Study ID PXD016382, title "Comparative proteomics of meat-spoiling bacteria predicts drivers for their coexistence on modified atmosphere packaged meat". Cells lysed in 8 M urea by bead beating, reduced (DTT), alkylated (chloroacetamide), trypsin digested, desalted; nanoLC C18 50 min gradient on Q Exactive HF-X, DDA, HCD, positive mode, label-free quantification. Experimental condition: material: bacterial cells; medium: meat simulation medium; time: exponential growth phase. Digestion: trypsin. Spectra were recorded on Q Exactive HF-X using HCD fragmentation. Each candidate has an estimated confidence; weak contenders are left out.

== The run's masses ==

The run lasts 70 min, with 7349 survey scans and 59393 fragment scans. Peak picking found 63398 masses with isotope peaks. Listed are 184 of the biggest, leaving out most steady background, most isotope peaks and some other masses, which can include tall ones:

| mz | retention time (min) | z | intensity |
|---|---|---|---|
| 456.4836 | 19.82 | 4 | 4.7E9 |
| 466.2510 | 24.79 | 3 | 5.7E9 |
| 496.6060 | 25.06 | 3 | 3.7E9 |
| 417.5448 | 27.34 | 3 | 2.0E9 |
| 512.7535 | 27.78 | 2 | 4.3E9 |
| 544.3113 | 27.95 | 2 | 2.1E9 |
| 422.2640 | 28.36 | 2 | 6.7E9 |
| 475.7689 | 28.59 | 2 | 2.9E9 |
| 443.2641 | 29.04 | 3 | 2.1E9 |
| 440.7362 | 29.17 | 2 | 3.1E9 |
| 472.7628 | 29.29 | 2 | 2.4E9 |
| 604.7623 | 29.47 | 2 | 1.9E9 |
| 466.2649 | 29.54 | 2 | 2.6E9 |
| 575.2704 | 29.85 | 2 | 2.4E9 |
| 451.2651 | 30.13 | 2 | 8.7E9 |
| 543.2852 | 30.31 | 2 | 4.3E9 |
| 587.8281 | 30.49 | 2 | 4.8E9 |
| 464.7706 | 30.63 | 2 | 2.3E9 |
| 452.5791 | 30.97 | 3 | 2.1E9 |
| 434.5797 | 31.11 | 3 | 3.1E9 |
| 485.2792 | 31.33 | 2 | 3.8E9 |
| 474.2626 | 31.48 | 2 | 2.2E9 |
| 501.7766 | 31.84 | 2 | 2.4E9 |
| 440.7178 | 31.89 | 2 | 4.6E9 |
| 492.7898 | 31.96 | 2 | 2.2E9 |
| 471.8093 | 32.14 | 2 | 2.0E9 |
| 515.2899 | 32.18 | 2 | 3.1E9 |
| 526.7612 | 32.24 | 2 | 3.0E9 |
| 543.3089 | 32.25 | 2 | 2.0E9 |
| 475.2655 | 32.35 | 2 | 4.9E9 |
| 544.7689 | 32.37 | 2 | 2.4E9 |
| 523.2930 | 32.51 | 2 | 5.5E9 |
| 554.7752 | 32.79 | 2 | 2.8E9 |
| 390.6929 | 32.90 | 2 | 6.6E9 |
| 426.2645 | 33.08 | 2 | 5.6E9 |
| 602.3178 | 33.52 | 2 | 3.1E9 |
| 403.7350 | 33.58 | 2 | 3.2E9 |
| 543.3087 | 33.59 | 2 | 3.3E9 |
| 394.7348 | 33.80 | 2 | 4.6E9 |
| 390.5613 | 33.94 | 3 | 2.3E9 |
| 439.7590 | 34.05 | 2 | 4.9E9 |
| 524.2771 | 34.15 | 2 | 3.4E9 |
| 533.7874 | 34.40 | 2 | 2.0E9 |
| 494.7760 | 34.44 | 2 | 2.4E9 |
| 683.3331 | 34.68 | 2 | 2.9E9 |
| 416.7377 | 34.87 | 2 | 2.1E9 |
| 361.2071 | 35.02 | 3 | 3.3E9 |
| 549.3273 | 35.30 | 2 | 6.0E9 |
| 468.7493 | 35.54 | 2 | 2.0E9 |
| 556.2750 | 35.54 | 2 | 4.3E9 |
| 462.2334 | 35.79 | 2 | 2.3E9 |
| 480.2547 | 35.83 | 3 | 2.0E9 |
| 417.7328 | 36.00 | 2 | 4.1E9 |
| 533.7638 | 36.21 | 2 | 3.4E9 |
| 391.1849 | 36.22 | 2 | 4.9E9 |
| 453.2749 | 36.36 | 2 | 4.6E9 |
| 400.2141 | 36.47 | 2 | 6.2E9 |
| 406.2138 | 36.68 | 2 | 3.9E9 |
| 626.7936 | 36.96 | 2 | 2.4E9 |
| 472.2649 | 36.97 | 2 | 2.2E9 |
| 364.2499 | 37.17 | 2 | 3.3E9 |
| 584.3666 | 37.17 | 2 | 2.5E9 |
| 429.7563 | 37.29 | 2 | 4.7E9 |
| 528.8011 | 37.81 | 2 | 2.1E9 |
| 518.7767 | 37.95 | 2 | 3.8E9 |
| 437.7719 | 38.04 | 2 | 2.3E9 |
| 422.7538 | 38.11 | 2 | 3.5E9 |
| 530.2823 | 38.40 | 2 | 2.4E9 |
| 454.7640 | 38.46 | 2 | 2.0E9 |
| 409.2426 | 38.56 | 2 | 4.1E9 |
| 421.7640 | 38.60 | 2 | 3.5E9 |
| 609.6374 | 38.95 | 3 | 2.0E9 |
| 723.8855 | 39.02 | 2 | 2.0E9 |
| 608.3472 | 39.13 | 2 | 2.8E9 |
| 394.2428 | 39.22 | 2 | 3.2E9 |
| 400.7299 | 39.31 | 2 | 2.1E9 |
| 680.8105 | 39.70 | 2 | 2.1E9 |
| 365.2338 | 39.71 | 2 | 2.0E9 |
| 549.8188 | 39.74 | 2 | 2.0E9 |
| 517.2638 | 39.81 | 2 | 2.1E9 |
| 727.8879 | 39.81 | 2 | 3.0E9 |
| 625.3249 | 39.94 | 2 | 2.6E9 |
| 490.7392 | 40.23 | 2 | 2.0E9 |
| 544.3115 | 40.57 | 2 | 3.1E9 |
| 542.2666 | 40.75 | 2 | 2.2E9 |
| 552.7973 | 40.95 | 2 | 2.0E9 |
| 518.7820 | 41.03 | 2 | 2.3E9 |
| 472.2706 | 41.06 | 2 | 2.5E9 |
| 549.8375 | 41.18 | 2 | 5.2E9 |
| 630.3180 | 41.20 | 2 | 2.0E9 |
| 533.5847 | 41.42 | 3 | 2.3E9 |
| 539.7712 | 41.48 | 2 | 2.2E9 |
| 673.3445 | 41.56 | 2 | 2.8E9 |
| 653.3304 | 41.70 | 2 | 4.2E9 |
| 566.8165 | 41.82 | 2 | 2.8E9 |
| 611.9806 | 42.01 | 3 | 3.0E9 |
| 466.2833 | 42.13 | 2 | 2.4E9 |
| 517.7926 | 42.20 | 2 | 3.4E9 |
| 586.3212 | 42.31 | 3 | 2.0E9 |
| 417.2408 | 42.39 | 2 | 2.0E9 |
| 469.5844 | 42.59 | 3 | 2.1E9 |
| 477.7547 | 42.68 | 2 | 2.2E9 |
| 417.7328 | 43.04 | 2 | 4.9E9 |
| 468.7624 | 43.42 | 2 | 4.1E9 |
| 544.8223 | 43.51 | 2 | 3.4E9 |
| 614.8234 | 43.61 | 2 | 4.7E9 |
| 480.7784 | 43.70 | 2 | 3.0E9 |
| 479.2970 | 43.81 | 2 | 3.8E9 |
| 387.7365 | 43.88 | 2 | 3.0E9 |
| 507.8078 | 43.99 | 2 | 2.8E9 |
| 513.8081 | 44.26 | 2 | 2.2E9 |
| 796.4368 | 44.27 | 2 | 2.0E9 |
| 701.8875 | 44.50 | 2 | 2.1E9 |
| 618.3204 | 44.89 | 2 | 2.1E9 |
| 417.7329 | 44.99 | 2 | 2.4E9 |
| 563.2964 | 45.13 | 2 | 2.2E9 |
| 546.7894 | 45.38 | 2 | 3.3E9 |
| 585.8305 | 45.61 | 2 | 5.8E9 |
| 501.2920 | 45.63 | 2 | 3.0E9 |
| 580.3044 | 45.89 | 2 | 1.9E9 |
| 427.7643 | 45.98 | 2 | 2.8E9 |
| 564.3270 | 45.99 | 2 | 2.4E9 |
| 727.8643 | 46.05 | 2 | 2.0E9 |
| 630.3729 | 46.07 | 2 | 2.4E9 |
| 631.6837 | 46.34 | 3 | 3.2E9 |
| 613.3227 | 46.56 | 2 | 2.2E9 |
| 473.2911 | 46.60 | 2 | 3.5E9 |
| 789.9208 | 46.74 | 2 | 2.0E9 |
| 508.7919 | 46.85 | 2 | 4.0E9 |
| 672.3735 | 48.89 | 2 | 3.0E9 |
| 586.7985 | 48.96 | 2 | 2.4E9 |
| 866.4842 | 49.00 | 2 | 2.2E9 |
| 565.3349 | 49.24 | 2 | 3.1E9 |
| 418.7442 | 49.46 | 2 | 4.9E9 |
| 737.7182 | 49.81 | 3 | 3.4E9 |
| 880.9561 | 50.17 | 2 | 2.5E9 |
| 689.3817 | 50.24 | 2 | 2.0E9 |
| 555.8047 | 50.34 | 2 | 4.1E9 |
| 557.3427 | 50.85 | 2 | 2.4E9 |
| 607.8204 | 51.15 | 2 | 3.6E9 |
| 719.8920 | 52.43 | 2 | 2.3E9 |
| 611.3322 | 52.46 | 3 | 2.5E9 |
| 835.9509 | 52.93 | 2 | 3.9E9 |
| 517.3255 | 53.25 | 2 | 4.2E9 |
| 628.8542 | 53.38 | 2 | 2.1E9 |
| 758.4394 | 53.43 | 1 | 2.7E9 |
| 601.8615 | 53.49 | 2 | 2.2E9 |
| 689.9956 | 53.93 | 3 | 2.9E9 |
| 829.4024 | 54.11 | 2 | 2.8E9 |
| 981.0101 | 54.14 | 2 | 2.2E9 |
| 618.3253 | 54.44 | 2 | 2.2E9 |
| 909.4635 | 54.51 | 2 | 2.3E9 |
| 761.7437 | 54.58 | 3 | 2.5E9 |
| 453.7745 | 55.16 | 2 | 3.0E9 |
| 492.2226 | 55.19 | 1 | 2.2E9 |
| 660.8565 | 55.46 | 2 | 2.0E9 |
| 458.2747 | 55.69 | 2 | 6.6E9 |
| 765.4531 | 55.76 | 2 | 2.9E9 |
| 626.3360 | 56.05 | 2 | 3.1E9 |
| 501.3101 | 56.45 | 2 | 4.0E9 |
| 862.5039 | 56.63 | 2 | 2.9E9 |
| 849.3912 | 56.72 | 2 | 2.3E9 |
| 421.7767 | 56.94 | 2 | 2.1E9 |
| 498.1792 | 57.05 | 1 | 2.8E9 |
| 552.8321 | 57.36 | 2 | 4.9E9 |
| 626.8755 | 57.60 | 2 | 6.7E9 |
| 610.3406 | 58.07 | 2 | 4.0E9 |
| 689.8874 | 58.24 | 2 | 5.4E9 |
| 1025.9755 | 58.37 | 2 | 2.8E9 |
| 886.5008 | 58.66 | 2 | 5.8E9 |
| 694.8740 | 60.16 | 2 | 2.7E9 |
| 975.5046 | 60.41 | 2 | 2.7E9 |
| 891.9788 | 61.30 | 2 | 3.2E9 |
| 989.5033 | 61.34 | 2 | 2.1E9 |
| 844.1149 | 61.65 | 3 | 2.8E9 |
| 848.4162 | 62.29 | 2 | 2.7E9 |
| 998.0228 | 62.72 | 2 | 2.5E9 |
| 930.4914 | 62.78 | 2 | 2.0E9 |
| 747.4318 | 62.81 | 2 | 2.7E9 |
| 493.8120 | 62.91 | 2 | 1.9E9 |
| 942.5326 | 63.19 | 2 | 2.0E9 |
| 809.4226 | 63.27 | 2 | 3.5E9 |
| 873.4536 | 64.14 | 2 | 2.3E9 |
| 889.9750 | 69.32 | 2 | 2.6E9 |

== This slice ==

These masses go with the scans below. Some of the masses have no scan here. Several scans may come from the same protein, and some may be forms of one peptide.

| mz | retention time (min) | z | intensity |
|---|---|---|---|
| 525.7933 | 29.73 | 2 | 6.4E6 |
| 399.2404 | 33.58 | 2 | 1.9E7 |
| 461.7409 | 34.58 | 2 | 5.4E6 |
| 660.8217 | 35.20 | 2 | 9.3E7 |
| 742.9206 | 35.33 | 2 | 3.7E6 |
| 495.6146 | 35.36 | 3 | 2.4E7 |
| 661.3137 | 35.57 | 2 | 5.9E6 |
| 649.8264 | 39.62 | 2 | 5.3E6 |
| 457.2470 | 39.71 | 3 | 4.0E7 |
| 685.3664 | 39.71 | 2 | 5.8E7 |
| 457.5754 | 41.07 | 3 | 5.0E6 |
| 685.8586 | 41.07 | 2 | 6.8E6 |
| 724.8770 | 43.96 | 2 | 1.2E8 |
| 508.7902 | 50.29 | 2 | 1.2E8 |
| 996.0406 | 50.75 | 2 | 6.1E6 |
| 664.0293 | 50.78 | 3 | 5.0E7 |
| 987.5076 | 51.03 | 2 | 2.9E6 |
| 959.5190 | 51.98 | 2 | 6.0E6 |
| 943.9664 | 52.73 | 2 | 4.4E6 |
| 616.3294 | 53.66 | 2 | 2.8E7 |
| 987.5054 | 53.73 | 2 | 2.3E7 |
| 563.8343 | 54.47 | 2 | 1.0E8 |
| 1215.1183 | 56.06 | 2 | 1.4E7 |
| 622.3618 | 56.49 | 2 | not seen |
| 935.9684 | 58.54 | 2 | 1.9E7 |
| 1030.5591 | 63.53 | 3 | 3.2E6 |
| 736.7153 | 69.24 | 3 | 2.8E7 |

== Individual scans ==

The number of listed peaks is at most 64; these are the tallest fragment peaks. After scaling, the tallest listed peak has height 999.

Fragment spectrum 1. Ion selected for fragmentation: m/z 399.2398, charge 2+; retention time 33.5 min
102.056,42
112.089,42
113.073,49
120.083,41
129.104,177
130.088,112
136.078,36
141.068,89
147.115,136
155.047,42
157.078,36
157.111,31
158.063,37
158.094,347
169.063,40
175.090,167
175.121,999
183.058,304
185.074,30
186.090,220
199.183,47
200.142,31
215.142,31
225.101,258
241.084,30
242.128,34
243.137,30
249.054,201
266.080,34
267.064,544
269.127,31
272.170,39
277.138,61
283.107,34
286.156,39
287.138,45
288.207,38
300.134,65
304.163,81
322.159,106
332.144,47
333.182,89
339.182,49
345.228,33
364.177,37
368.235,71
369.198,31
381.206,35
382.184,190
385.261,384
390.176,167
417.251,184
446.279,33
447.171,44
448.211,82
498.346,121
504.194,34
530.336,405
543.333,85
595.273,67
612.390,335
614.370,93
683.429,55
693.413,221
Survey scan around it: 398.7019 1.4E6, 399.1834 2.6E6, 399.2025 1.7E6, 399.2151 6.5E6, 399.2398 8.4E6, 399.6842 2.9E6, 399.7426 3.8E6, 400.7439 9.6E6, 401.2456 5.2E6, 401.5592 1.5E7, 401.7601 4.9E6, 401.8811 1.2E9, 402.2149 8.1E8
Labelled peaks: no ion series assigned
Peptide candidates: unassigned

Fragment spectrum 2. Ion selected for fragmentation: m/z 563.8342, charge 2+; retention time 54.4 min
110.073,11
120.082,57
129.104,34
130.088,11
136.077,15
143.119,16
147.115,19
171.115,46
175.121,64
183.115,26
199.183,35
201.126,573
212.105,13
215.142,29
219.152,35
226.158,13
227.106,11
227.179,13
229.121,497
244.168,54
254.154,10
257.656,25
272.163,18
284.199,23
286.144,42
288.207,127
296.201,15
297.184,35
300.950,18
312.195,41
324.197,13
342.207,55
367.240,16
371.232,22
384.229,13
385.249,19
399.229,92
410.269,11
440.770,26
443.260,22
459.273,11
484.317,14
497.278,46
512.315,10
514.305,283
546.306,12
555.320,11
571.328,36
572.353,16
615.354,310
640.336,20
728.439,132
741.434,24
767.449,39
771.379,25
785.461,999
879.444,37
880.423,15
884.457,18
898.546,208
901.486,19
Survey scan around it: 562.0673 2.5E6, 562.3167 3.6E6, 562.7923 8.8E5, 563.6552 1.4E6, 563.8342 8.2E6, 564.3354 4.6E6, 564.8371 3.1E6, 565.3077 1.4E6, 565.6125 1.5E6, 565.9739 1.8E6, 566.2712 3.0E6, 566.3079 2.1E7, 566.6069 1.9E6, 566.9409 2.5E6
Labelled peaks:
175.12 → y1
288.21 → y2
514.31 → y4
615.35 → y5
728.44 → y6
785.46 → y7
898.55 → y8
229.12 → b2
342.21 → b3
399.23 → b4
512.32 → b5
497.28 → y4-NH3
767.45 → y7-H2O
384.23 → y7-H2O^2
440.77 → y8-H2O^2
324.20 → b3-H2O
201.13 → a2
371.23 → a4
484.32 → a5
555.32 → parent-NH3^2
143.12 → int(IG-CO)
171.12 → int(IG)
199.18 → int(LI-CO)
215.14 → int(LT)
227.11 → int(PE)
227.18 → int(LI)
254.15 → int(GLT-H2O)
272.16 → int(GLT)
284.20 → int(LIG)
312.20 → int(LTP)
385.25 → int(IGLT)
Peptide candidates:
1. DLIGLTPEIR | 0.99

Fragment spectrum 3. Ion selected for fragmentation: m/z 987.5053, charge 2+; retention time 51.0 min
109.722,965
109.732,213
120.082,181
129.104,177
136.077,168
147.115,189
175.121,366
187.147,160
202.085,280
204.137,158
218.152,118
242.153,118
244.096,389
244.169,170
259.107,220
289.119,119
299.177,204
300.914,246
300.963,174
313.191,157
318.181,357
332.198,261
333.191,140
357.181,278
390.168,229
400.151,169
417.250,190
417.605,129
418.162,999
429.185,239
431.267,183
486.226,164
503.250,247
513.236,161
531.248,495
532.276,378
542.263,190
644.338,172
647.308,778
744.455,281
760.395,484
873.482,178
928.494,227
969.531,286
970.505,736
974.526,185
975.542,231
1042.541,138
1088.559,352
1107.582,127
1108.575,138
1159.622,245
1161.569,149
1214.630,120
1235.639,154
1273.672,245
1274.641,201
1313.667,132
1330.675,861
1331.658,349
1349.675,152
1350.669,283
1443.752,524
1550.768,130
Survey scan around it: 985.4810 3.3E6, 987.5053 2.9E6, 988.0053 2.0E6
Labelled peaks:
147.12 → y1
204.14 → y2
318.18 → y3
417.25 → y4
532.28 → y5
647.31 → y6
760.40 → y7
873.48 → y8
974.53 → y9
1330.68 → y13
1443.75 → y14
289.12 → b3
418.16 → b4
531.25 → b5
644.34 → b6
129.10 → y1-H2O
400.15 → b4-H2O
513.24 → b5-H2O
390.17 → a4
503.25 → a5
357.18 → int(NEI)
Peptide candidates:
1. SSNEILGNANTLLN(deam)DVNGK | 0.98

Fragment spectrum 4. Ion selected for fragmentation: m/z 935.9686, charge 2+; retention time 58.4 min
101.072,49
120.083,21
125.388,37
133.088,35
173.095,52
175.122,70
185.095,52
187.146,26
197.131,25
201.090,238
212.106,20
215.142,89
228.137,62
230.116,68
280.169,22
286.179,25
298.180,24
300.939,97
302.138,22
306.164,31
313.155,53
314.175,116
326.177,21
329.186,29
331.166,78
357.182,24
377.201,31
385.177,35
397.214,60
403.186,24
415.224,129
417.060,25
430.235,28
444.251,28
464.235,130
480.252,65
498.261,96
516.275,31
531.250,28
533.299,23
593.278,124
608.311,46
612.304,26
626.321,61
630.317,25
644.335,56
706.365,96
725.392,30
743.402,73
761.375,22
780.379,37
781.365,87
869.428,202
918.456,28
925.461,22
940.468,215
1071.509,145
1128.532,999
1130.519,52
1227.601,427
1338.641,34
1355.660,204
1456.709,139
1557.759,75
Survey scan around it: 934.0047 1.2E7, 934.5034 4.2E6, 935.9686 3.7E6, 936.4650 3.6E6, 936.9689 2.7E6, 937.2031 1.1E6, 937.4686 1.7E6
Labelled peaks:
175.12 → y1
306.16 → y2
377.20 → y3
464.24 → y4
593.28 → y5
706.37 → y6
869.43 → y7
940.47 → y8
1071.51 → y9
1128.53 → y10
1227.60 → y11
1355.66 → y12
1456.71 → y13
1557.76 → y14
201.09 → b2
314.18 → b3
415.22 → b4
516.28 → b5
644.34 → b6
743.40 → b7
1338.64 → y12-NH3
397.21 → b4-H2O
498.26 → b5-H2O
626.32 → b6-H2O
725.39 → b7-H2O
173.10 → a2
286.18 → a3
187.15 → int(IT-CO)
197.13 → int(IT-H2O)
212.11 → int(TQ-H2O)
215.14 → int(IT)
228.14 → int(QV)
230.12 → int(TQ)
313.16 → int(TTQ-H2O)
329.19 → int(TQV)
331.17 → int(TTQ)
430.24 → int(TTQV)
444.25 → int(ITTQ)
101.07 → imm. Q
Peptide candidates:
1. AEITTQVGMAYIESAMR | 0.99

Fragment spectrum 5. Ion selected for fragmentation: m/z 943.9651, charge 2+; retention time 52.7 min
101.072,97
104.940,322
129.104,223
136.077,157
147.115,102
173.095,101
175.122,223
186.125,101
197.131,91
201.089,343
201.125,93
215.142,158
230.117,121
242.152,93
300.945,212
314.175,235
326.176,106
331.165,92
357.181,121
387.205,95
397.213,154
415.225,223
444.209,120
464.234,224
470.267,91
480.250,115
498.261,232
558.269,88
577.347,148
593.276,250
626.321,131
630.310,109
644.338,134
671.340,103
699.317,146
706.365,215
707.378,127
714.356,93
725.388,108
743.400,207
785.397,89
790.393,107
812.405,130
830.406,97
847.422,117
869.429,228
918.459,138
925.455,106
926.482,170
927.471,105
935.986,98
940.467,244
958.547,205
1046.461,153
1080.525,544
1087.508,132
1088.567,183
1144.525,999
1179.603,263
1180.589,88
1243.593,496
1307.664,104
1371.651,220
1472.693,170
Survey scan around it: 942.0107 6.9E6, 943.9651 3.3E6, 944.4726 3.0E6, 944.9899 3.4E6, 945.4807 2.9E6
Against scan 4, the neutral mass is about 15.99 Da heavier. The peaks in common include scan 4's b6, b7, y1, y4, y5, y6, y7 and y8. Moved by the same mass: that scan's y9 to 1087.51, y10 to 1144.53, y11 to 1243.59, y12 to 1371.65, y13 to 1472.69.
Labelled peaks:
175.12 → y1
464.23 → y4
593.28 → y5
706.37 → y6
869.43 → y7
940.47 → y8
1087.51 → y9
1144.53 → y10
1243.59 → y11
1371.65 → y12
1472.69 → y13
201.09 → b2
314.18 → b3
415.23 → b4
644.34 → b6
743.40 → b7
1080.53 → y10-CH4SO
1179.60 → y11-CH4SO
1307.66 → y12-CH4SO
397.21 → b4-H2O
498.26 → b5-H2O
626.32 → b6-H2O
725.39 → b7-H2O
173.10 → a2
197.13 → int(IT-H2O)
215.14 → int(IT)
230.12 → int(TQ)
331.17 → int(TTQ)
101.07 → imm. Q
136.08 → imm. Y
Peptide candidates:
1. AEITTQVGM(ox)AYIESAMR | 0.99

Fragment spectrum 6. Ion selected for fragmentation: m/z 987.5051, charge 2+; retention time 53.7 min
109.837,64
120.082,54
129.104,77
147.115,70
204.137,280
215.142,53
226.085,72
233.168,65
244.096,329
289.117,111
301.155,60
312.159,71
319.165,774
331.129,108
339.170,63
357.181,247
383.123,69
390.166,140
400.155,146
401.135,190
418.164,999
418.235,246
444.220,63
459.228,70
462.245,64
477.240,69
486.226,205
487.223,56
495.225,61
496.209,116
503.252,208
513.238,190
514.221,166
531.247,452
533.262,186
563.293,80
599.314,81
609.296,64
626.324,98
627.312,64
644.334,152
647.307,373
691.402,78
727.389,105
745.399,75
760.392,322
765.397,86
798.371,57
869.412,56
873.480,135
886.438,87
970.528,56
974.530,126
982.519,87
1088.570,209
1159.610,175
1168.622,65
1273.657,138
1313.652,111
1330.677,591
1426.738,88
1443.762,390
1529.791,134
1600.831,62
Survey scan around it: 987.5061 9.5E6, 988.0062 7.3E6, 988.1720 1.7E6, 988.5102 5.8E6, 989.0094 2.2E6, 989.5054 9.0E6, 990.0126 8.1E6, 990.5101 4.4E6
The same precursor as scan 3, but 3 min later. A modification may sit on another residue here, which would move the fragments between the two sites. Shared peaks include that scan's y1, y2, y6, y7, y8, y9, y13 and y14.
Labelled peaks:
147.12 → y1
204.14 → y2
319.17 → y3
418.24 → y4
533.26 → y5
647.31 → y6
760.39 → y7
873.48 → y8
974.53 → y9
1088.57 → y10
1159.61 → y11
1273.66 → y12
1330.68 → y13
1443.76 → y14
289.12 → b3
418.16 → b4
531.25 → b5
644.33 → b6
886.44 → b9
129.10 → y1-H2O
301.16 → y3-H2O
1313.65 → y13-NH3
1426.74 → y14-NH3
400.16 → b4-H2O
401.14 → b4-NH3
513.24 → b5-H2O
514.22 → b5-NH3
626.32 → b6-H2O
627.31 → b6-NH3
798.37 → b8-NH3
869.41 → b9-NH3
390.17 → a4
503.25 → a5
215.14 → int(TL)
226.09 → int(NE-H2O)
244.10 → int(NE)
331.13 → int(SNE)
339.17 → int(NEI-H2O)
357.18 → int(NEI)
Peptide candidates:
1. SSNEILGNANTLLNDVN(deam)GK | 0.99

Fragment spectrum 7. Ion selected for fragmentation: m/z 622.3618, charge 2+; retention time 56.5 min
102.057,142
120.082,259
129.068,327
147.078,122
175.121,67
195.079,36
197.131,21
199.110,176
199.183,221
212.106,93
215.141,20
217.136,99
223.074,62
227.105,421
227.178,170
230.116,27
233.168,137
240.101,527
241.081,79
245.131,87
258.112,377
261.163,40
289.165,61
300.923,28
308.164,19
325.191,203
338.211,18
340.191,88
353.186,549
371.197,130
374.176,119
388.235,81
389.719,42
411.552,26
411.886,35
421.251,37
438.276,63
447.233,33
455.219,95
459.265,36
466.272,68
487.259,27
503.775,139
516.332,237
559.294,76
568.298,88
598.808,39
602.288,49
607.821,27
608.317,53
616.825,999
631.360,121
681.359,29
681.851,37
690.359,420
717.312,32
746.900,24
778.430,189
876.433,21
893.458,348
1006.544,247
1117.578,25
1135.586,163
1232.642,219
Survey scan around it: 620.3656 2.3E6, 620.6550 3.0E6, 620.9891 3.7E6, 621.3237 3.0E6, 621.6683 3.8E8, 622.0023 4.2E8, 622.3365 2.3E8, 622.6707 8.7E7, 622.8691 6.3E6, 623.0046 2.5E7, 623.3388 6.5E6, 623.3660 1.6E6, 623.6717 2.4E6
Labelled peaks: no ion series assigned
Peptide candidates: not identified

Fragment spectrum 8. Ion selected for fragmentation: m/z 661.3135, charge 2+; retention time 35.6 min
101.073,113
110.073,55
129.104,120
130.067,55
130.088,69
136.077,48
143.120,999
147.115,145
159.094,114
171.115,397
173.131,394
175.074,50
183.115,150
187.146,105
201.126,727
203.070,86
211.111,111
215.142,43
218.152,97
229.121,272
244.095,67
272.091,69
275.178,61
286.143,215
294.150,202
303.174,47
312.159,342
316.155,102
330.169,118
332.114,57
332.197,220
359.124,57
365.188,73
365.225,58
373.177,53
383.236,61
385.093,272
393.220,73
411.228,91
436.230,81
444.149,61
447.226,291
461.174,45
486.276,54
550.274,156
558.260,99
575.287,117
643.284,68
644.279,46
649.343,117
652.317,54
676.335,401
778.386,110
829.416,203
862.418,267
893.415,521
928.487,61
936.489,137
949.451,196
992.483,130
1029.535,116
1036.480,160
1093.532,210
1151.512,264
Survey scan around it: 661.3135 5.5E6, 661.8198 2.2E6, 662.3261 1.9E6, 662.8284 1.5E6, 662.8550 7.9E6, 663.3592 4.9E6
Labelled peaks:
147.12 → y1
218.15 → y2
332.20 → y3
447.23 → y4
575.29 → y5
676.34 → y6
862.42 → y7
949.45 → y8
1036.48 → y9
1151.51 → y10
171.12 → b2
286.14 → b3
373.18 → b4
129.10 → y1-H2O
130.09 → y1-NH3
201.13 → y2-NH3
558.26 → y5-NH3
143.12 → a2
175.07 → int(SS)
203.07 → int(DS)
229.12 → int(ID)
244.10 → int(QN(deam))
316.16 → int(IDS)
101.07 → imm. Q
159.09 → imm. W
Peptide candidates:
1. GIDSSWTQN(deam)NAK | 0.90
2. GIDSSWTQNN(deam)AK | 0.05
Localization is not certain.

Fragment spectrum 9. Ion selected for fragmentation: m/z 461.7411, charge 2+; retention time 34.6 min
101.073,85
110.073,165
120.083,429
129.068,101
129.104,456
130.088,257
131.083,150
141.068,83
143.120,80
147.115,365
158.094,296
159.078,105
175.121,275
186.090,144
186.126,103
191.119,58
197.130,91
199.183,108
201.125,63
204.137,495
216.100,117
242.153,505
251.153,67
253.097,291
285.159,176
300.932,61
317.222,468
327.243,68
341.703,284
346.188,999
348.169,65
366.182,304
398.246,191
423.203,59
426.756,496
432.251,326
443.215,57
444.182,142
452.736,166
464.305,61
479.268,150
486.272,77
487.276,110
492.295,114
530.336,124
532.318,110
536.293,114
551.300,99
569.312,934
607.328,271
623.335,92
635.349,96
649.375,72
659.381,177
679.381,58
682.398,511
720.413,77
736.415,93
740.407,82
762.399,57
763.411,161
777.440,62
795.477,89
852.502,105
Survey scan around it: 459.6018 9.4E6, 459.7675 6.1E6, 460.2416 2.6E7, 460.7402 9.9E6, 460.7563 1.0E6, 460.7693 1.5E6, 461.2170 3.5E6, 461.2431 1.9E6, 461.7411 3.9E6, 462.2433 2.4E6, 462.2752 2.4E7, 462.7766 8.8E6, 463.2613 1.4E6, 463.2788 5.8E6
Labelled peaks:
147.12 → y1
204.14 → y2
317.22 → y3
532.32 → y5
679.38 → y6
129.10 → y1-H2O
130.09 → y1-NH3
186.13 → y2-H2O
101.07 → a1
216.10 → a2
452.74 → parent-H2O^2
120.08 → imm. F
Peptide candidates:
1. QDFSQLGK | 0.99
Likely co-fragmented peptide: AGLIHDIGK/2 at m/z 462.28, with b2 129.07, b3 242.15, y4 432.25, b5 492.30, y5 569.31, b6 607.33, y6 682.40, b7 720.41, b8 777.44, y7 795.48, y8 852.50

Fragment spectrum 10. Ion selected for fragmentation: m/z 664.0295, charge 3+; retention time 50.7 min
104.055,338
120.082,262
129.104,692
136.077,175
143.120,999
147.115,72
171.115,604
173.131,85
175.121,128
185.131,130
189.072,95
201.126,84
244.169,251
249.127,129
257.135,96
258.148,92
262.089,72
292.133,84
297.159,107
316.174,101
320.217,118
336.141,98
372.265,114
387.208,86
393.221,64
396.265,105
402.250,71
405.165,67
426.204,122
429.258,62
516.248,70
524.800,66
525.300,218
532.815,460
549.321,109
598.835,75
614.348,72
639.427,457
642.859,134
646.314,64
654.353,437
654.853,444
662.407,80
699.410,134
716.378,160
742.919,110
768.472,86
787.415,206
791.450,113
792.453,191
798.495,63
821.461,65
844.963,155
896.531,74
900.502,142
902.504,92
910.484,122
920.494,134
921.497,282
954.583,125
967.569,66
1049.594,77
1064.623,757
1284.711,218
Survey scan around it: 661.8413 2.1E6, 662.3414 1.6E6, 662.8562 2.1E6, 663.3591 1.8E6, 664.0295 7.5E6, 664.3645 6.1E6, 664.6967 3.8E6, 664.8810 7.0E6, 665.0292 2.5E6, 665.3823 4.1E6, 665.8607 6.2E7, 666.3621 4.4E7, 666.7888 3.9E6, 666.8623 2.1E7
Labelled peaks:
147.12 → y1
244.17 → y2
372.27 → y3
639.43 → y6
320.22 → y6^2
768.47 → y7
896.53 → y8
967.57 → y9
1064.62 → y10
532.82 → y10^2
614.35 → y11^2
1284.71 → y12
642.86 → y12^2
742.92 → y14^2
844.96 → y16^2
910.48 → y17^2
171.12 → b2
129.10 → y1-H2O
143.12 → a2
173.13 → int(SI-CO)
189.07 → int(MG)
201.13 → int(SI)
258.15 → int(SIG)
292.13 → int(GFS)
297.16 → int(PAQ)
336.14 → int(MGF)
396.27 → int(PGIK)
426.20 → int(PAQE)
104.06 → imm. M
120.08 → imm. F
136.08 → imm. Y
Peptide candidates:
1. AVMGFSIGYPAQEPGIKPK | 0.99
Likely co-fragmented peptide: LAMLLAGQENIR/2 at m/z 664.89, with y1 175.12, b2 185.13, b3 316.17, y3 402.25, b4 429.26, y6 716.38, y7 787.42, y8 900.50

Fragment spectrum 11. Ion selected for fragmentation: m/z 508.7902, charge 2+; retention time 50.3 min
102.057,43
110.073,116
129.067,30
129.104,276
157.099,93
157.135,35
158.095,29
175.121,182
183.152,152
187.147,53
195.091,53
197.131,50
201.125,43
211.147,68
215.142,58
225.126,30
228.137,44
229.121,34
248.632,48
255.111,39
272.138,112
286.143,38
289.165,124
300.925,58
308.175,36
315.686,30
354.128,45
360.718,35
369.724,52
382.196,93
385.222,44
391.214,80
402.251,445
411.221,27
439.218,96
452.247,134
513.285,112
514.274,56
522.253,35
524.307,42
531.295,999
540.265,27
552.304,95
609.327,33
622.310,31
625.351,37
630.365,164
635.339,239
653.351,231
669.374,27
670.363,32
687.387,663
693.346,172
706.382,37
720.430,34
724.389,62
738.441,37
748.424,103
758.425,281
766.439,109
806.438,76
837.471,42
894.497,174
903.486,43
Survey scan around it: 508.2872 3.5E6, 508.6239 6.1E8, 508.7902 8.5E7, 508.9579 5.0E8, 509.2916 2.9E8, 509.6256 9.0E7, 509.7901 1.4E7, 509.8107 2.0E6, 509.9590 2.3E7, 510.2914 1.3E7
Labelled peaks:
622.31 → y5
693.35 → y6
806.44 → y7
903.49 → y8
452.25 → y8^2
211.15 → b2
129.10 → y1-H2O
183.15 → a2
Peptide candidates:
1. LPIAGTWMK | 0.45
2. LPLAGTWMK | 0.45
The I/L forms fit the peaks equally well.
Likely co-fragmented peptide: LMHGLTLAGVELNR/3 at m/z 508.62, with y1 175.12, y2 289.17, b3 382.20, y3 402.25, b4 439.22, y4 531.30, b5 552.30, y5 630.37, b6 653.35, y6 687.39, y7 758.43, b7 766.44, b8 837.47, b9 894.50

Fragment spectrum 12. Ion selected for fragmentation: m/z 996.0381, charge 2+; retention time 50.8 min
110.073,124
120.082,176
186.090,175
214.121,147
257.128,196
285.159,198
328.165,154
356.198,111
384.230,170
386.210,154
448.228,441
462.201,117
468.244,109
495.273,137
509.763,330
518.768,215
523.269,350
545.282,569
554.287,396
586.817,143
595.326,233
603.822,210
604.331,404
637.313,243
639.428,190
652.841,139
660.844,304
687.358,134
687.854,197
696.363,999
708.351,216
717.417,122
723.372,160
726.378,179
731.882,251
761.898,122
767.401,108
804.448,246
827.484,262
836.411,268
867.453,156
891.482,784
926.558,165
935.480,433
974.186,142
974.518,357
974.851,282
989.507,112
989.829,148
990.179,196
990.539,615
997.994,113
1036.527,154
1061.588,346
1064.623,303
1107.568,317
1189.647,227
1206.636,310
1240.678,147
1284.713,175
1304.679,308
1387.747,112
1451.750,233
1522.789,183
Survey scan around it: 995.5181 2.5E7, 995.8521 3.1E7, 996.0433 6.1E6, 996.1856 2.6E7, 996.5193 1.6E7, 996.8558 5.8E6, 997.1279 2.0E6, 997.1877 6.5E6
Labelled peaks:
639.43 → y6
1064.62 → y10
1284.71 → y12
120.08 → imm. F
Peptide candidates:
1. AVMGFSIGYPAQEPGIKPK at M+1 | 0.40

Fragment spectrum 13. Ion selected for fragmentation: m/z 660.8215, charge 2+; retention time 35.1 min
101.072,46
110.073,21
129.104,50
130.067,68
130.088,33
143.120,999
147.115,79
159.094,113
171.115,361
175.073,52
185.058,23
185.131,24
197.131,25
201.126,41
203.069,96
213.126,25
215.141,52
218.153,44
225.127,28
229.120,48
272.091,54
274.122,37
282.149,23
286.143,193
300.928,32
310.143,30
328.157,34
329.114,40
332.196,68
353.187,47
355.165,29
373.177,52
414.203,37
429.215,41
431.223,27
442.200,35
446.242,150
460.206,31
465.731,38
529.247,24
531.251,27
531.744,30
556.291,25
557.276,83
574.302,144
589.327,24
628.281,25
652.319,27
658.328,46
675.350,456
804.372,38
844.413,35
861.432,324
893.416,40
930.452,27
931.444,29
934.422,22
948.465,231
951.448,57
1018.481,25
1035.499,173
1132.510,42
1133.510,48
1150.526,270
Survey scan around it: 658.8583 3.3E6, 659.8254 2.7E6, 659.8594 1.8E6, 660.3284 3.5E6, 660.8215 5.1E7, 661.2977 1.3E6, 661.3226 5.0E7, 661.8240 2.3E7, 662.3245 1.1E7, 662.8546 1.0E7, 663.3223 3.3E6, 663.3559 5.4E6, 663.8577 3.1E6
Relative to scan 8, this peptide measures about 0.98 Da lighter. Shared peaks include scan 8's b2, b3, b4, y1, y2 and y3. Moved by the same mass: scan 8's y4 to 446.24, y5 to 574.30, y6 to 675.35, y7 to 861.43, y8 to 948.47.
Labelled peaks:
147.12 → y1
218.15 → y2
332.20 → y3
446.24 → y4
574.30 → y5
675.35 → y6
861.43 → y7
431.22 → y7^2
948.47 → y8
1035.50 → y9
1150.53 → y10
171.12 → b2
286.14 → b3
373.18 → b4
460.21 → b5
129.10 → y1-H2O
130.09 → y1-NH3
201.13 → y2-NH3
429.22 → y4-NH3
557.28 → y5-NH3
658.33 → y6-NH3
844.41 → y7-NH3
930.45 → y8-H2O
931.44 → y8-NH3
465.73 → y8-H2O^2
1132.51 → y10-H2O
1133.51 → y10-NH3
355.17 → b4-H2O
442.20 → b5-H2O
628.28 → b6-H2O
143.12 → a2
175.07 → int(SS)
185.06 → int(DS-H2O)
203.07 → int(DS)
229.12 → int(ID)
274.12 → int(SW)
101.07 → imm. Q
159.09 → imm. W
Peptide candidates:
1. GIDSSWTQNNAK | 0.99

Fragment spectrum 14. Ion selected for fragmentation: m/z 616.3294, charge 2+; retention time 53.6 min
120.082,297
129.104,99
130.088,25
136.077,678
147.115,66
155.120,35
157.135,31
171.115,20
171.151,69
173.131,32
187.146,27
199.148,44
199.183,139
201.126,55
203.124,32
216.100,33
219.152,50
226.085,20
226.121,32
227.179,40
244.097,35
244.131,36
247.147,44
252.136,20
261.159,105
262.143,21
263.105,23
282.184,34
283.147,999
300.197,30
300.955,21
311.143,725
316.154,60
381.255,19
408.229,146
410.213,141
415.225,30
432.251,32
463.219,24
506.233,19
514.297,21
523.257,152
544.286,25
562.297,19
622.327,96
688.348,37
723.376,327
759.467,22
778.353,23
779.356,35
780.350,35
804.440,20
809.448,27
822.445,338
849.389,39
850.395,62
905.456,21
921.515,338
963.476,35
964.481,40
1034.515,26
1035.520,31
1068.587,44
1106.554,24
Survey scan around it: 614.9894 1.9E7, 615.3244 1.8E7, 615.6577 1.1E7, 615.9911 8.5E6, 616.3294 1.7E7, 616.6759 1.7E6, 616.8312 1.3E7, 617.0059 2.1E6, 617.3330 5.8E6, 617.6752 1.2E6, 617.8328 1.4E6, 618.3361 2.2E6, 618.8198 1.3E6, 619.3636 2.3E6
Labelled peaks:
147.12 → y1
261.16 → y2
408.23 → y3
523.26 → y4
622.33 → y5
723.38 → y6
822.45 → y7
921.52 → y8
1068.59 → y9
311.14 → b2
410.21 → b3
129.10 → y1-H2O
130.09 → y1-NH3
244.13 → y2-NH3
506.23 → y4-NH3
804.44 → y7-H2O
283.15 → a2
171.15 → int(VV-CO)
173.13 → int(VT-CO)
199.15 → int(VV)
201.13 → int(VT)
219.15 → int(FV-CO)
247.15 → int(FV)
263.11 → int(DF)
282.18 → int(VVT-H2O)
300.20 → int(VVT)
316.15 → int(TVD)
415.23 → int(VTVD)
120.08 → imm. F
136.08 → imm. Y
Peptide candidates:
1. YFVVTVDFNK | 0.99

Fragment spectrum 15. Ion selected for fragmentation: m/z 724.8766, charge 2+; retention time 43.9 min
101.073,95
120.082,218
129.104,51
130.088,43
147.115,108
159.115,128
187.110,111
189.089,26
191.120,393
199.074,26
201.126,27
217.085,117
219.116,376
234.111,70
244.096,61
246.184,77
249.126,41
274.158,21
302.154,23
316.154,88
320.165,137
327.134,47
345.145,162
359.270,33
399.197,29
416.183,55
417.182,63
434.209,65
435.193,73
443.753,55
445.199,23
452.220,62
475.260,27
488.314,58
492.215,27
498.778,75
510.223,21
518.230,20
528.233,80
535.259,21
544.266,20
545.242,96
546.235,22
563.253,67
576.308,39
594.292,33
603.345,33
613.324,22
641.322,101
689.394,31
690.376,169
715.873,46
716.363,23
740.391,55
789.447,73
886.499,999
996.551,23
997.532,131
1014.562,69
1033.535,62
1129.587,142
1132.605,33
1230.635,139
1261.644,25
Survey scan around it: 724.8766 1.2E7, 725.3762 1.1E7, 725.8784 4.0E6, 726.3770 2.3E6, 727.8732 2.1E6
Labelled peaks:
147.12 → y1
246.18 → y2
359.27 → y3
488.31 → y4
603.35 → y5
690.38 → y6
789.45 → y7
886.50 → y8
443.75 → y8^2
1014.56 → y9
1129.59 → y10
1230.64 → y11
219.12 → b2
320.17 → b3
435.19 → b4
563.25 → b5
129.10 → y1-H2O
130.09 → y1-NH3
996.55 → y9-H2O
997.53 → y9-NH3
498.78 → y9-H2O^2
302.15 → b3-H2O
417.18 → b4-H2O
545.24 → b5-H2O
191.12 → a2
535.26 → a5
715.87 → parent-H2O^2
716.36 → parent-NH3^2
159.12 → int(VS-CO)
187.11 → int(VS)
189.09 → int(TD-CO)
199.07 → int(TD-H2O)
217.09 → int(TD)
244.10 → int(DQ)
249.13 → int(FT)
327.13 → int(TDQ-H2O)
345.15 → int(TDQ)
445.20 → int(SDEI)
492.22 → int(FTDQ)
528.23 → int(PVSDE)
641.32 → int(PVSDEI)
101.07 → imm. Q
120.08 → imm. F
Peptide candidates:
1. AFTDQPVSDEIVK | 0.99

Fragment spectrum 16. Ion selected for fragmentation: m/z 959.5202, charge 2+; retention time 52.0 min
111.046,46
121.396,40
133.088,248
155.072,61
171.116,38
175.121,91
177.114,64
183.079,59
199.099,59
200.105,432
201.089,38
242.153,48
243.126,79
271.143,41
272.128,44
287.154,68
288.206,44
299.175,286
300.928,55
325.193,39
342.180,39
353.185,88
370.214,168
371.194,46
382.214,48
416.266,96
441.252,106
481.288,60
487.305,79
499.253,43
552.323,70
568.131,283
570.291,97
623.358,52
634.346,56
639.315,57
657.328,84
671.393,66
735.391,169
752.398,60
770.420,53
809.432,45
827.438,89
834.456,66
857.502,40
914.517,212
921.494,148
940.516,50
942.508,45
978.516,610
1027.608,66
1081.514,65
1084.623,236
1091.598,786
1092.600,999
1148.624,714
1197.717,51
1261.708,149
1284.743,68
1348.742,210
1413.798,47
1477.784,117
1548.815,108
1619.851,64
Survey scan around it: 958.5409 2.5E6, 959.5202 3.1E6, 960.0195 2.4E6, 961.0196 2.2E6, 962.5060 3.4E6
Labelled peaks:
175.12 → y1
288.21 → y2
416.27 → y4
487.31 → y5
634.35 → y6
735.39 → y7
834.46 → y8
921.49 → y9
978.52 → y10
1091.60 → y11
1148.62 → y12
1261.71 → y13
1348.74 → y14
1477.78 → y15
1548.82 → y16
1619.85 → y17
200.11 → b2
299.18 → b3
370.21 → b4
441.25 → b5
570.29 → b6
657.33 → b7
770.42 → b8
827.44 → b9
940.52 → b10
671.39 → y7-CH4SO
914.52 → y10-CH4SO
1027.61 → y11-CH4SO
1084.62 → y12-CH4SO
1197.72 → y13-CH4SO
1284.74 → y14-CH4SO
183.08 → b2-NH3
353.19 → b4-NH3
639.32 → b7-H2O
752.40 → b8-H2O
809.43 → b9-H2O
171.12 → int(VA)
201.09 → int(AE)
242.15 → int(VAA)
272.13 → int(AAE)
1092.60 → y11 iso1
Peptide candidates:
1. AQVAAESLGLGSVTM(ox)AGALR | 0.99

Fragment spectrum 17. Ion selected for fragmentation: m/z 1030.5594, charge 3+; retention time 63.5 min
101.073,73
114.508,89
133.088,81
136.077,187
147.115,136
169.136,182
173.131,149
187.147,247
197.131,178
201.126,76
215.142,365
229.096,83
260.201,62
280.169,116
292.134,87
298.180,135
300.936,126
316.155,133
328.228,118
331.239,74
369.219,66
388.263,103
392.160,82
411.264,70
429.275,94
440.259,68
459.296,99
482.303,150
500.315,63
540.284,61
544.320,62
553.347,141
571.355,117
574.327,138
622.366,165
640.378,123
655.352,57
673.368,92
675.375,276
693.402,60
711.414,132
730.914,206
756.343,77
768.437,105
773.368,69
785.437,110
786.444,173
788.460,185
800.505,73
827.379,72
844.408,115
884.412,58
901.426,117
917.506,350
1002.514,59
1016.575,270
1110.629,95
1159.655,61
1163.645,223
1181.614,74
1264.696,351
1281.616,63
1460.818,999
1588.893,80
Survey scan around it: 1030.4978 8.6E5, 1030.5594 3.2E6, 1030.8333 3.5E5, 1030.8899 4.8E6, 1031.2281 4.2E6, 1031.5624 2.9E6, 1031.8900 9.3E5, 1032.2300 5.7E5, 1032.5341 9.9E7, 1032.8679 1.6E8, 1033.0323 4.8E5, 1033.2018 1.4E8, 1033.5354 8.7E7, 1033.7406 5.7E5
Labelled peaks:
147.12 → y1
260.20 → y2
331.24 → y3
459.30 → y4
574.33 → y5
675.38 → y6
788.46 → y7
917.51 → y8
1016.58 → y9
1163.65 → y10
1264.70 → y11
1460.82 → y13
730.91 → y13^2
215.14 → b2
328.23 → b3
429.28 → b4
500.32 → b5
571.36 → b6
786.44 → b9
1110.63 → b12
197.13 → b2-H2O
411.26 → b4-H2O
482.30 → b5-H2O
553.35 → b6-H2O
640.38 → b7-H2O
711.41 → b8-H2O
768.44 → b9-H2O
187.15 → a2
173.13 → int(VT-CO)
201.13 → int(VT)
229.10 → int(NN)
280.17 → int(PVT-H2O)
292.13 → int(YQ)
298.18 → int(PVT)
392.16 → int(NNY)
544.32 → int(PVTFV)
673.37 → int(PVTFVE)
101.07 → imm. Q
136.08 → imm. Y
Peptide candidates:
1. TILTAASAGPNINNYQPVTFVEITDQALK | 0.99

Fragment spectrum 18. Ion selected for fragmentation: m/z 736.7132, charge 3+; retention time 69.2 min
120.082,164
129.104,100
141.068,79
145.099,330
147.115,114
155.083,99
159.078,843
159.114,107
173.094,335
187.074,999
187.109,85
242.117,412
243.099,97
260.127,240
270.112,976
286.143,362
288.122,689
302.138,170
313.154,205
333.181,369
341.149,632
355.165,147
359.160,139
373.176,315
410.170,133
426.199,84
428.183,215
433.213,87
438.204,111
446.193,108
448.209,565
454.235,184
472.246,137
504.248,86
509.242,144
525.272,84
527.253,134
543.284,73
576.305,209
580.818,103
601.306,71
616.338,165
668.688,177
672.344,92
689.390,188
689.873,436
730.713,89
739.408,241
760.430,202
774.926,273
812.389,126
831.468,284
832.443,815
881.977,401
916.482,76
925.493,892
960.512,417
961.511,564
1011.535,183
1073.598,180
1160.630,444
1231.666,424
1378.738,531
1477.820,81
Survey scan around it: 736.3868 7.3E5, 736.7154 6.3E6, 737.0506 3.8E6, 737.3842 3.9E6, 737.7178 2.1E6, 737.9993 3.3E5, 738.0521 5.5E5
Labelled peaks: no ion series assigned
Peptide candidates: no confident match

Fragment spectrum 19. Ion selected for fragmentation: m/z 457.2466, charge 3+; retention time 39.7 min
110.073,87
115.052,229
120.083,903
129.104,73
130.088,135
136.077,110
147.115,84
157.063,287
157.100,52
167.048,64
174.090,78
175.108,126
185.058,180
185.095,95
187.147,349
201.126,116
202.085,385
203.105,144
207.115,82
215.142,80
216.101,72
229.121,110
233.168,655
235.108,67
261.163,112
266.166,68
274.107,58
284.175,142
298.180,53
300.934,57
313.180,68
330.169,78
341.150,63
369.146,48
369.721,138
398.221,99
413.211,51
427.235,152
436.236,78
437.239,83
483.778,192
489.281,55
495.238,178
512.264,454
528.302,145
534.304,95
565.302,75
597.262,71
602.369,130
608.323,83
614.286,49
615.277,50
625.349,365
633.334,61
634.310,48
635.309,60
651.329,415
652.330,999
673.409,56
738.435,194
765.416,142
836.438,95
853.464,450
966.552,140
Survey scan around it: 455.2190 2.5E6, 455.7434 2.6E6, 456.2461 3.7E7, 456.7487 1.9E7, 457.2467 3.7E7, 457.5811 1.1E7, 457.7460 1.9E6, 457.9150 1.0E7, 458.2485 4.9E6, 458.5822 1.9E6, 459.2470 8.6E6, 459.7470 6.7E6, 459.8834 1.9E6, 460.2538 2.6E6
Labelled peaks:
147.12 → y1
284.18 → y2
398.22 → y3
512.26 → y4
625.35 → y5
313.18 → y5^2
738.44 → y6
369.72 → y6^2
853.46 → y7
427.24 → y7^2
966.55 → y8
483.78 → y8^2
534.30 → y9^2
202.09 → b2
129.10 → y1-H2O
130.09 → y1-NH3
266.17 → y2-H2O
495.24 → y4-NH3
608.32 → y5-NH3
836.44 → y7-NH3
633.33 → y11-NH3^2
185.06 → b2-NH3
614.29 → b6-H2O
174.09 → a2
330.17 → int(TID)
110.07 → imm. H
Peptide candidates:
1. SNTTIDLLNNHK | 0.99

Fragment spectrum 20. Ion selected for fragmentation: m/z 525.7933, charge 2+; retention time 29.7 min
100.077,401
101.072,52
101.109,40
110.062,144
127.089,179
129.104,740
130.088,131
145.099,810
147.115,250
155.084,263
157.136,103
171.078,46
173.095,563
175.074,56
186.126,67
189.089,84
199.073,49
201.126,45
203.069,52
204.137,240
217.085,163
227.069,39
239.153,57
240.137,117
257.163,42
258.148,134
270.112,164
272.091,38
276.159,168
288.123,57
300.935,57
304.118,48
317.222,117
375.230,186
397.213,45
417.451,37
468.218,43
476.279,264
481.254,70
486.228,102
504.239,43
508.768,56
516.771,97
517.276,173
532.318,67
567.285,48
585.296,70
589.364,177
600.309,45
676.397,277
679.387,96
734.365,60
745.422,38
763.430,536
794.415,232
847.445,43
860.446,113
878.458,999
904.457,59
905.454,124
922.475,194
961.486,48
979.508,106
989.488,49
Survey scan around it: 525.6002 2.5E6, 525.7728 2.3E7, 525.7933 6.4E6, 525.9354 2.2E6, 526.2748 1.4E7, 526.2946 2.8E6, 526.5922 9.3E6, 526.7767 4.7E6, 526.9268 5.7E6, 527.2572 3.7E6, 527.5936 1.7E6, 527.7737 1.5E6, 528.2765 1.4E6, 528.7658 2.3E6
Relative to scan 9, this peptide measures about 128.10 Da heavier. The peaks in common include that scan's y1, y2, y3, y5 and y6.
Labelled peaks:
147.12 → y1
204.14 → y2
317.22 → y3
532.32 → y5
679.39 → y6
794.42 → y7
922.48 → y8
257.16 → b2
847.45 → b7
904.46 → b8
129.10 → y1-H2O
130.09 → y1-NH3
186.13 → y2-H2O
258.15 → y5-NH3^2
905.45 → y8-NH3
239.15 → b2-H2O
240.14 → b2-NH3
101.11 → a1
517.28 → parent-NH3^2
101.07 → imm. Q
Peptide candidates:
1. KQDFSQLGK | 0.90
Likely co-fragmented peptide: ATDSSLTVEK/2 at m/z 525.78, with b2 173.10, y2 276.16, b3 288.12, y3 375.23, y4 476.28, y5 589.36, y6 676.40, y7 763.43, y8 878.46, y9 979.51

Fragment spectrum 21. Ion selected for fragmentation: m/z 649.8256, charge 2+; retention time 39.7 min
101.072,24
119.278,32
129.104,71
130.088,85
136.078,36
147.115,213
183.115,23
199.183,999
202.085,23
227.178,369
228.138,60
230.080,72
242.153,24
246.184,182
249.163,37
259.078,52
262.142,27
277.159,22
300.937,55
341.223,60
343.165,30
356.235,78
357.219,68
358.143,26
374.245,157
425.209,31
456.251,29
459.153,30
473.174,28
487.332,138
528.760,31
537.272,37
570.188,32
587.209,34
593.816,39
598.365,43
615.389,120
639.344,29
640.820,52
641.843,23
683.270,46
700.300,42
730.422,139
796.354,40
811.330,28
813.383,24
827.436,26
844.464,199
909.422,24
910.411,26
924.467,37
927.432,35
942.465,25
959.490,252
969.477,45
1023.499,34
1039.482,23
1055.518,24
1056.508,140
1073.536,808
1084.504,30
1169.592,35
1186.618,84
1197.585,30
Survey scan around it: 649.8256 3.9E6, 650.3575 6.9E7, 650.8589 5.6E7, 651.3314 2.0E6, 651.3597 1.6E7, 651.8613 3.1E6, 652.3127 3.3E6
Labelled peaks:
147.12 → y1
262.14 → y2
425.21 → y3
639.34 → y5
129.10 → y1-H2O
130.09 → y1-NH3
259.08 → b2-NH3
358.14 → b3-NH3
473.17 → b4-NH3
101.07 → a1
640.82 → parent-H2O^2
136.08 → imm. Y
Peptide candidates:
1. QM(ox)VDAVTIYDK | 0.90
Likely co-fragmented peptide: LLNDNDQLQVK/2 at m/z 650.36, with b2 227.18, y2 246.18, b3 341.22, y3 374.25, b4 456.25, y4 487.33, y5 615.39, y6 730.42, b7 813.38, y7 844.46, y8 959.49, y9 1073.54, y10 1186.62

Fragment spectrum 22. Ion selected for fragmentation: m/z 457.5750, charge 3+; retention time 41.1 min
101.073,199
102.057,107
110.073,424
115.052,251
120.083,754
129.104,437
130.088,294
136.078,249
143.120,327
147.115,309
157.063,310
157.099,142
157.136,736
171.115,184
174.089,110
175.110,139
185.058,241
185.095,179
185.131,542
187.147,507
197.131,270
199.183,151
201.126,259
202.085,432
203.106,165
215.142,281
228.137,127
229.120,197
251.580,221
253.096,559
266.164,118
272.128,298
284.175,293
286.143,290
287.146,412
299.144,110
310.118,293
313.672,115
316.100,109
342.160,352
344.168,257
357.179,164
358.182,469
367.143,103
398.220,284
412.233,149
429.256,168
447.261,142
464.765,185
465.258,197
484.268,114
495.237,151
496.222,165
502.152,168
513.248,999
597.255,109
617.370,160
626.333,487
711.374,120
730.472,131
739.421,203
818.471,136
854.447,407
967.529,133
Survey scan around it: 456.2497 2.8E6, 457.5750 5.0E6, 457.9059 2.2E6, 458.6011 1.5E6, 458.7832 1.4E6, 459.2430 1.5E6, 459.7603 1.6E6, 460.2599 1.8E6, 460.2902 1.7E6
Against scan 19, this peptide measures about 0.99 Da heavier. Recurring here: scan 19's b2, y1, y2 and y3. Moved by the same mass, divided by the ion's charge: that scan's y4 to 513.25, y5 to 626.33, y5^2 to 313.67, y6 to 739.42, y7 to 854.45.
Labelled peaks:
147.12 → y1
284.18 → y2
398.22 → y3
513.25 → y4
626.33 → y5
313.67 → y5^2
739.42 → y6
854.45 → y7
967.53 → y8
484.27 → y8^2
202.09 → b2
129.10 → y1-H2O
130.09 → y1-NH3
266.16 → y2-H2O
495.24 → y4-H2O
496.22 → y4-NH3
185.06 → b2-NH3
174.09 → a2
367.14 → int(N(deam)NH)
110.07 → imm. H
Peptide candidates:
1. SNTTIDLLN(deam)NHK | 0.95
2. SNTTIDLLNN(deam)HK | 0.05
Localization is not certain.

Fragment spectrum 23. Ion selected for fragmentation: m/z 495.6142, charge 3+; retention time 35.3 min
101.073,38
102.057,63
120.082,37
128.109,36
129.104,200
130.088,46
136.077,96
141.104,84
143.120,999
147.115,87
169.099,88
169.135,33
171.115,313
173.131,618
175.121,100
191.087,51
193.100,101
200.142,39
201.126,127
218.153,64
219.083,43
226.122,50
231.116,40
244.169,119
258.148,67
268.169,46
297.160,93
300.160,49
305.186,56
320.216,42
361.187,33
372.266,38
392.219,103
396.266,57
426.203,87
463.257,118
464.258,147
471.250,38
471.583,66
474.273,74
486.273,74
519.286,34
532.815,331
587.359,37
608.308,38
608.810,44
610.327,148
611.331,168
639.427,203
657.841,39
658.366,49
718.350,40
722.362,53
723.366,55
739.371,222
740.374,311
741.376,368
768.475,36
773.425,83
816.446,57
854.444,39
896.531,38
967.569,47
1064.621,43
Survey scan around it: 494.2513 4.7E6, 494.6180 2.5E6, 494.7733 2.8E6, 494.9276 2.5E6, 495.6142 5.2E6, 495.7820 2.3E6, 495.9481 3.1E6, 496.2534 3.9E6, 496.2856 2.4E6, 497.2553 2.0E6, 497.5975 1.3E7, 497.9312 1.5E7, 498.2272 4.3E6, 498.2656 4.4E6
Relative to scan 10, the neutral mass is about 505.25 Da lighter. The peaks in common include scan 10's y3, y6, y6^2, y7, y8, y9, y10 and y10^2.
Labelled peaks:
147.12 → y1
244.17 → y2
372.27 → y3
639.43 → y6
320.22 → y6^2
768.48 → y7
896.53 → y8
967.57 → y9
1064.62 → y10
532.82 → y10^2
201.13 → b2
258.15 → b3
129.10 → y1-H2O
130.09 → y1-NH3
173.13 → a2
268.17 → int(PGI)
297.16 → int(PAQ)
396.27 → int(PGIK)
426.20 → int(PAQE)
101.07 → imm. Q
102.06 → imm. E
136.08 → imm. Y
Peptide candidates:
1. SIGYPAQEPGIKPK | 0.99

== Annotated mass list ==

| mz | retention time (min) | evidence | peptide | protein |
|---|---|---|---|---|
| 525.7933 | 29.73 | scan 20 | KQDFSQLGK | Nitroreductase family protein (A0A9Q3SX59) |
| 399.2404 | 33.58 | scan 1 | not assigned | - |
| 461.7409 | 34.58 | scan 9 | QDFSQLGK | Nitroreductase family protein (A0A9Q3SX59) |
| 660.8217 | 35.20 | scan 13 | GIDSSWTQNNAK | Nitroreductase family protein (A0A9Q3SX59) |
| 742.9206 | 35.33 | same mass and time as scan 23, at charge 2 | SIGYPAQEPGIKPK | Nitroreductase family protein (A0A9Q3SX59) |
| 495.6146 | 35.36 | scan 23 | SIGYPAQEPGIKPK | Nitroreductase family protein (A0A9Q3SX59) |
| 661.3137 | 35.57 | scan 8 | GIDSSWTQN(deam)NAK (site uncertain) | Nitroreductase family protein (A0A9Q3SX59) |
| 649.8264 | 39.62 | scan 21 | QM(ox)VDAVTIYDK | a variant or close relative of Nitroreductase family protein (A0A9Q3SX59) |
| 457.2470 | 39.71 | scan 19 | SNTTIDLLNNHK | Nitroreductase family protein (A0A9Q3SX59) |
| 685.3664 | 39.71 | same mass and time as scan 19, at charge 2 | SNTTIDLLNNHK | Nitroreductase family protein (A0A9Q3SX59) |
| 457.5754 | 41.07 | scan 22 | SNTTIDLLN(deam)NHK (site uncertain) | Nitroreductase family protein (A0A9Q3SX59) |
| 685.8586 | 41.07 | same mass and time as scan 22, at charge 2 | SNTTIDLLN(deam)NHK (site uncertain) | Nitroreductase family protein (A0A9Q3SX59) |
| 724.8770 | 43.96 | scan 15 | AFTDQPVSDEIVK | Nitroreductase family protein (A0A9Q3SX59) |
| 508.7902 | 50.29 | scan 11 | LPIAGTWMK (I or L uncertain) | Nitroreductase family protein (A0A9Q3SX59) |
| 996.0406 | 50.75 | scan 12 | AVMGFSIGYPAQEPGIKPK at M+1 (only a guess) | Nitroreductase family protein (A0A9Q3SX59), if the peptide is right |
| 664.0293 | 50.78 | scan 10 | AVMGFSIGYPAQEPGIKPK | Nitroreductase family protein (A0A9Q3SX59) |
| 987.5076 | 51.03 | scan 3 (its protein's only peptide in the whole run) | SSNEILGNANTLLN(deam)DVNGK | DUF948 domain-containing protein (A0A9Q3XUH2) (rests on one peptide) |
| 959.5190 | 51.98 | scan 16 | AQVAAESLGLGSVTM(ox)AGALR | Nitroreductase family protein (A0A9Q3SX59) |
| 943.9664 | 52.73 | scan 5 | AEITTQVGM(ox)AYIESAMR | Nitroreductase family protein (A0A9Q3SX59) |
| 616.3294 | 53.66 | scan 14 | YFVVTVDFNK | Nitroreductase family protein (A0A9Q3SX59) |
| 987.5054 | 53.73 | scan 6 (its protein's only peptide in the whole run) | SSNEILGNANTLLNDVN(deam)GK | DUF948 domain-containing protein (A0A9Q3XUH2) (rests on one peptide) |
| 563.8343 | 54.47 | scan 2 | DLIGLTPEIR | Nitroreductase family protein (A0A9Q3SX59) |
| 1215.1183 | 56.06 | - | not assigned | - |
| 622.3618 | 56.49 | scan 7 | not assigned | - |
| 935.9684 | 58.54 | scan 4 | AEITTQVGMAYIESAMR | Nitroreductase family protein (A0A9Q3SX59) |
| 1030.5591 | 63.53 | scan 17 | TILTAASAGPNINNYQPVTFVEITDQALK | Nitroreductase family protein (A0A9Q3SX59) |
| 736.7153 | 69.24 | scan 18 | not assigned | - |

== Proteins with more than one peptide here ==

- Scans 2, 4, 5, 8, 9, 10, 11, 13, 14, 15, 16, 17, 19, 20, 21, 22 and 23: 14 peptides of Nitroreductase family protein (KIJ12_00810, A0A9Q3SX59) or of its close relatives. Scan 12 may belong here too.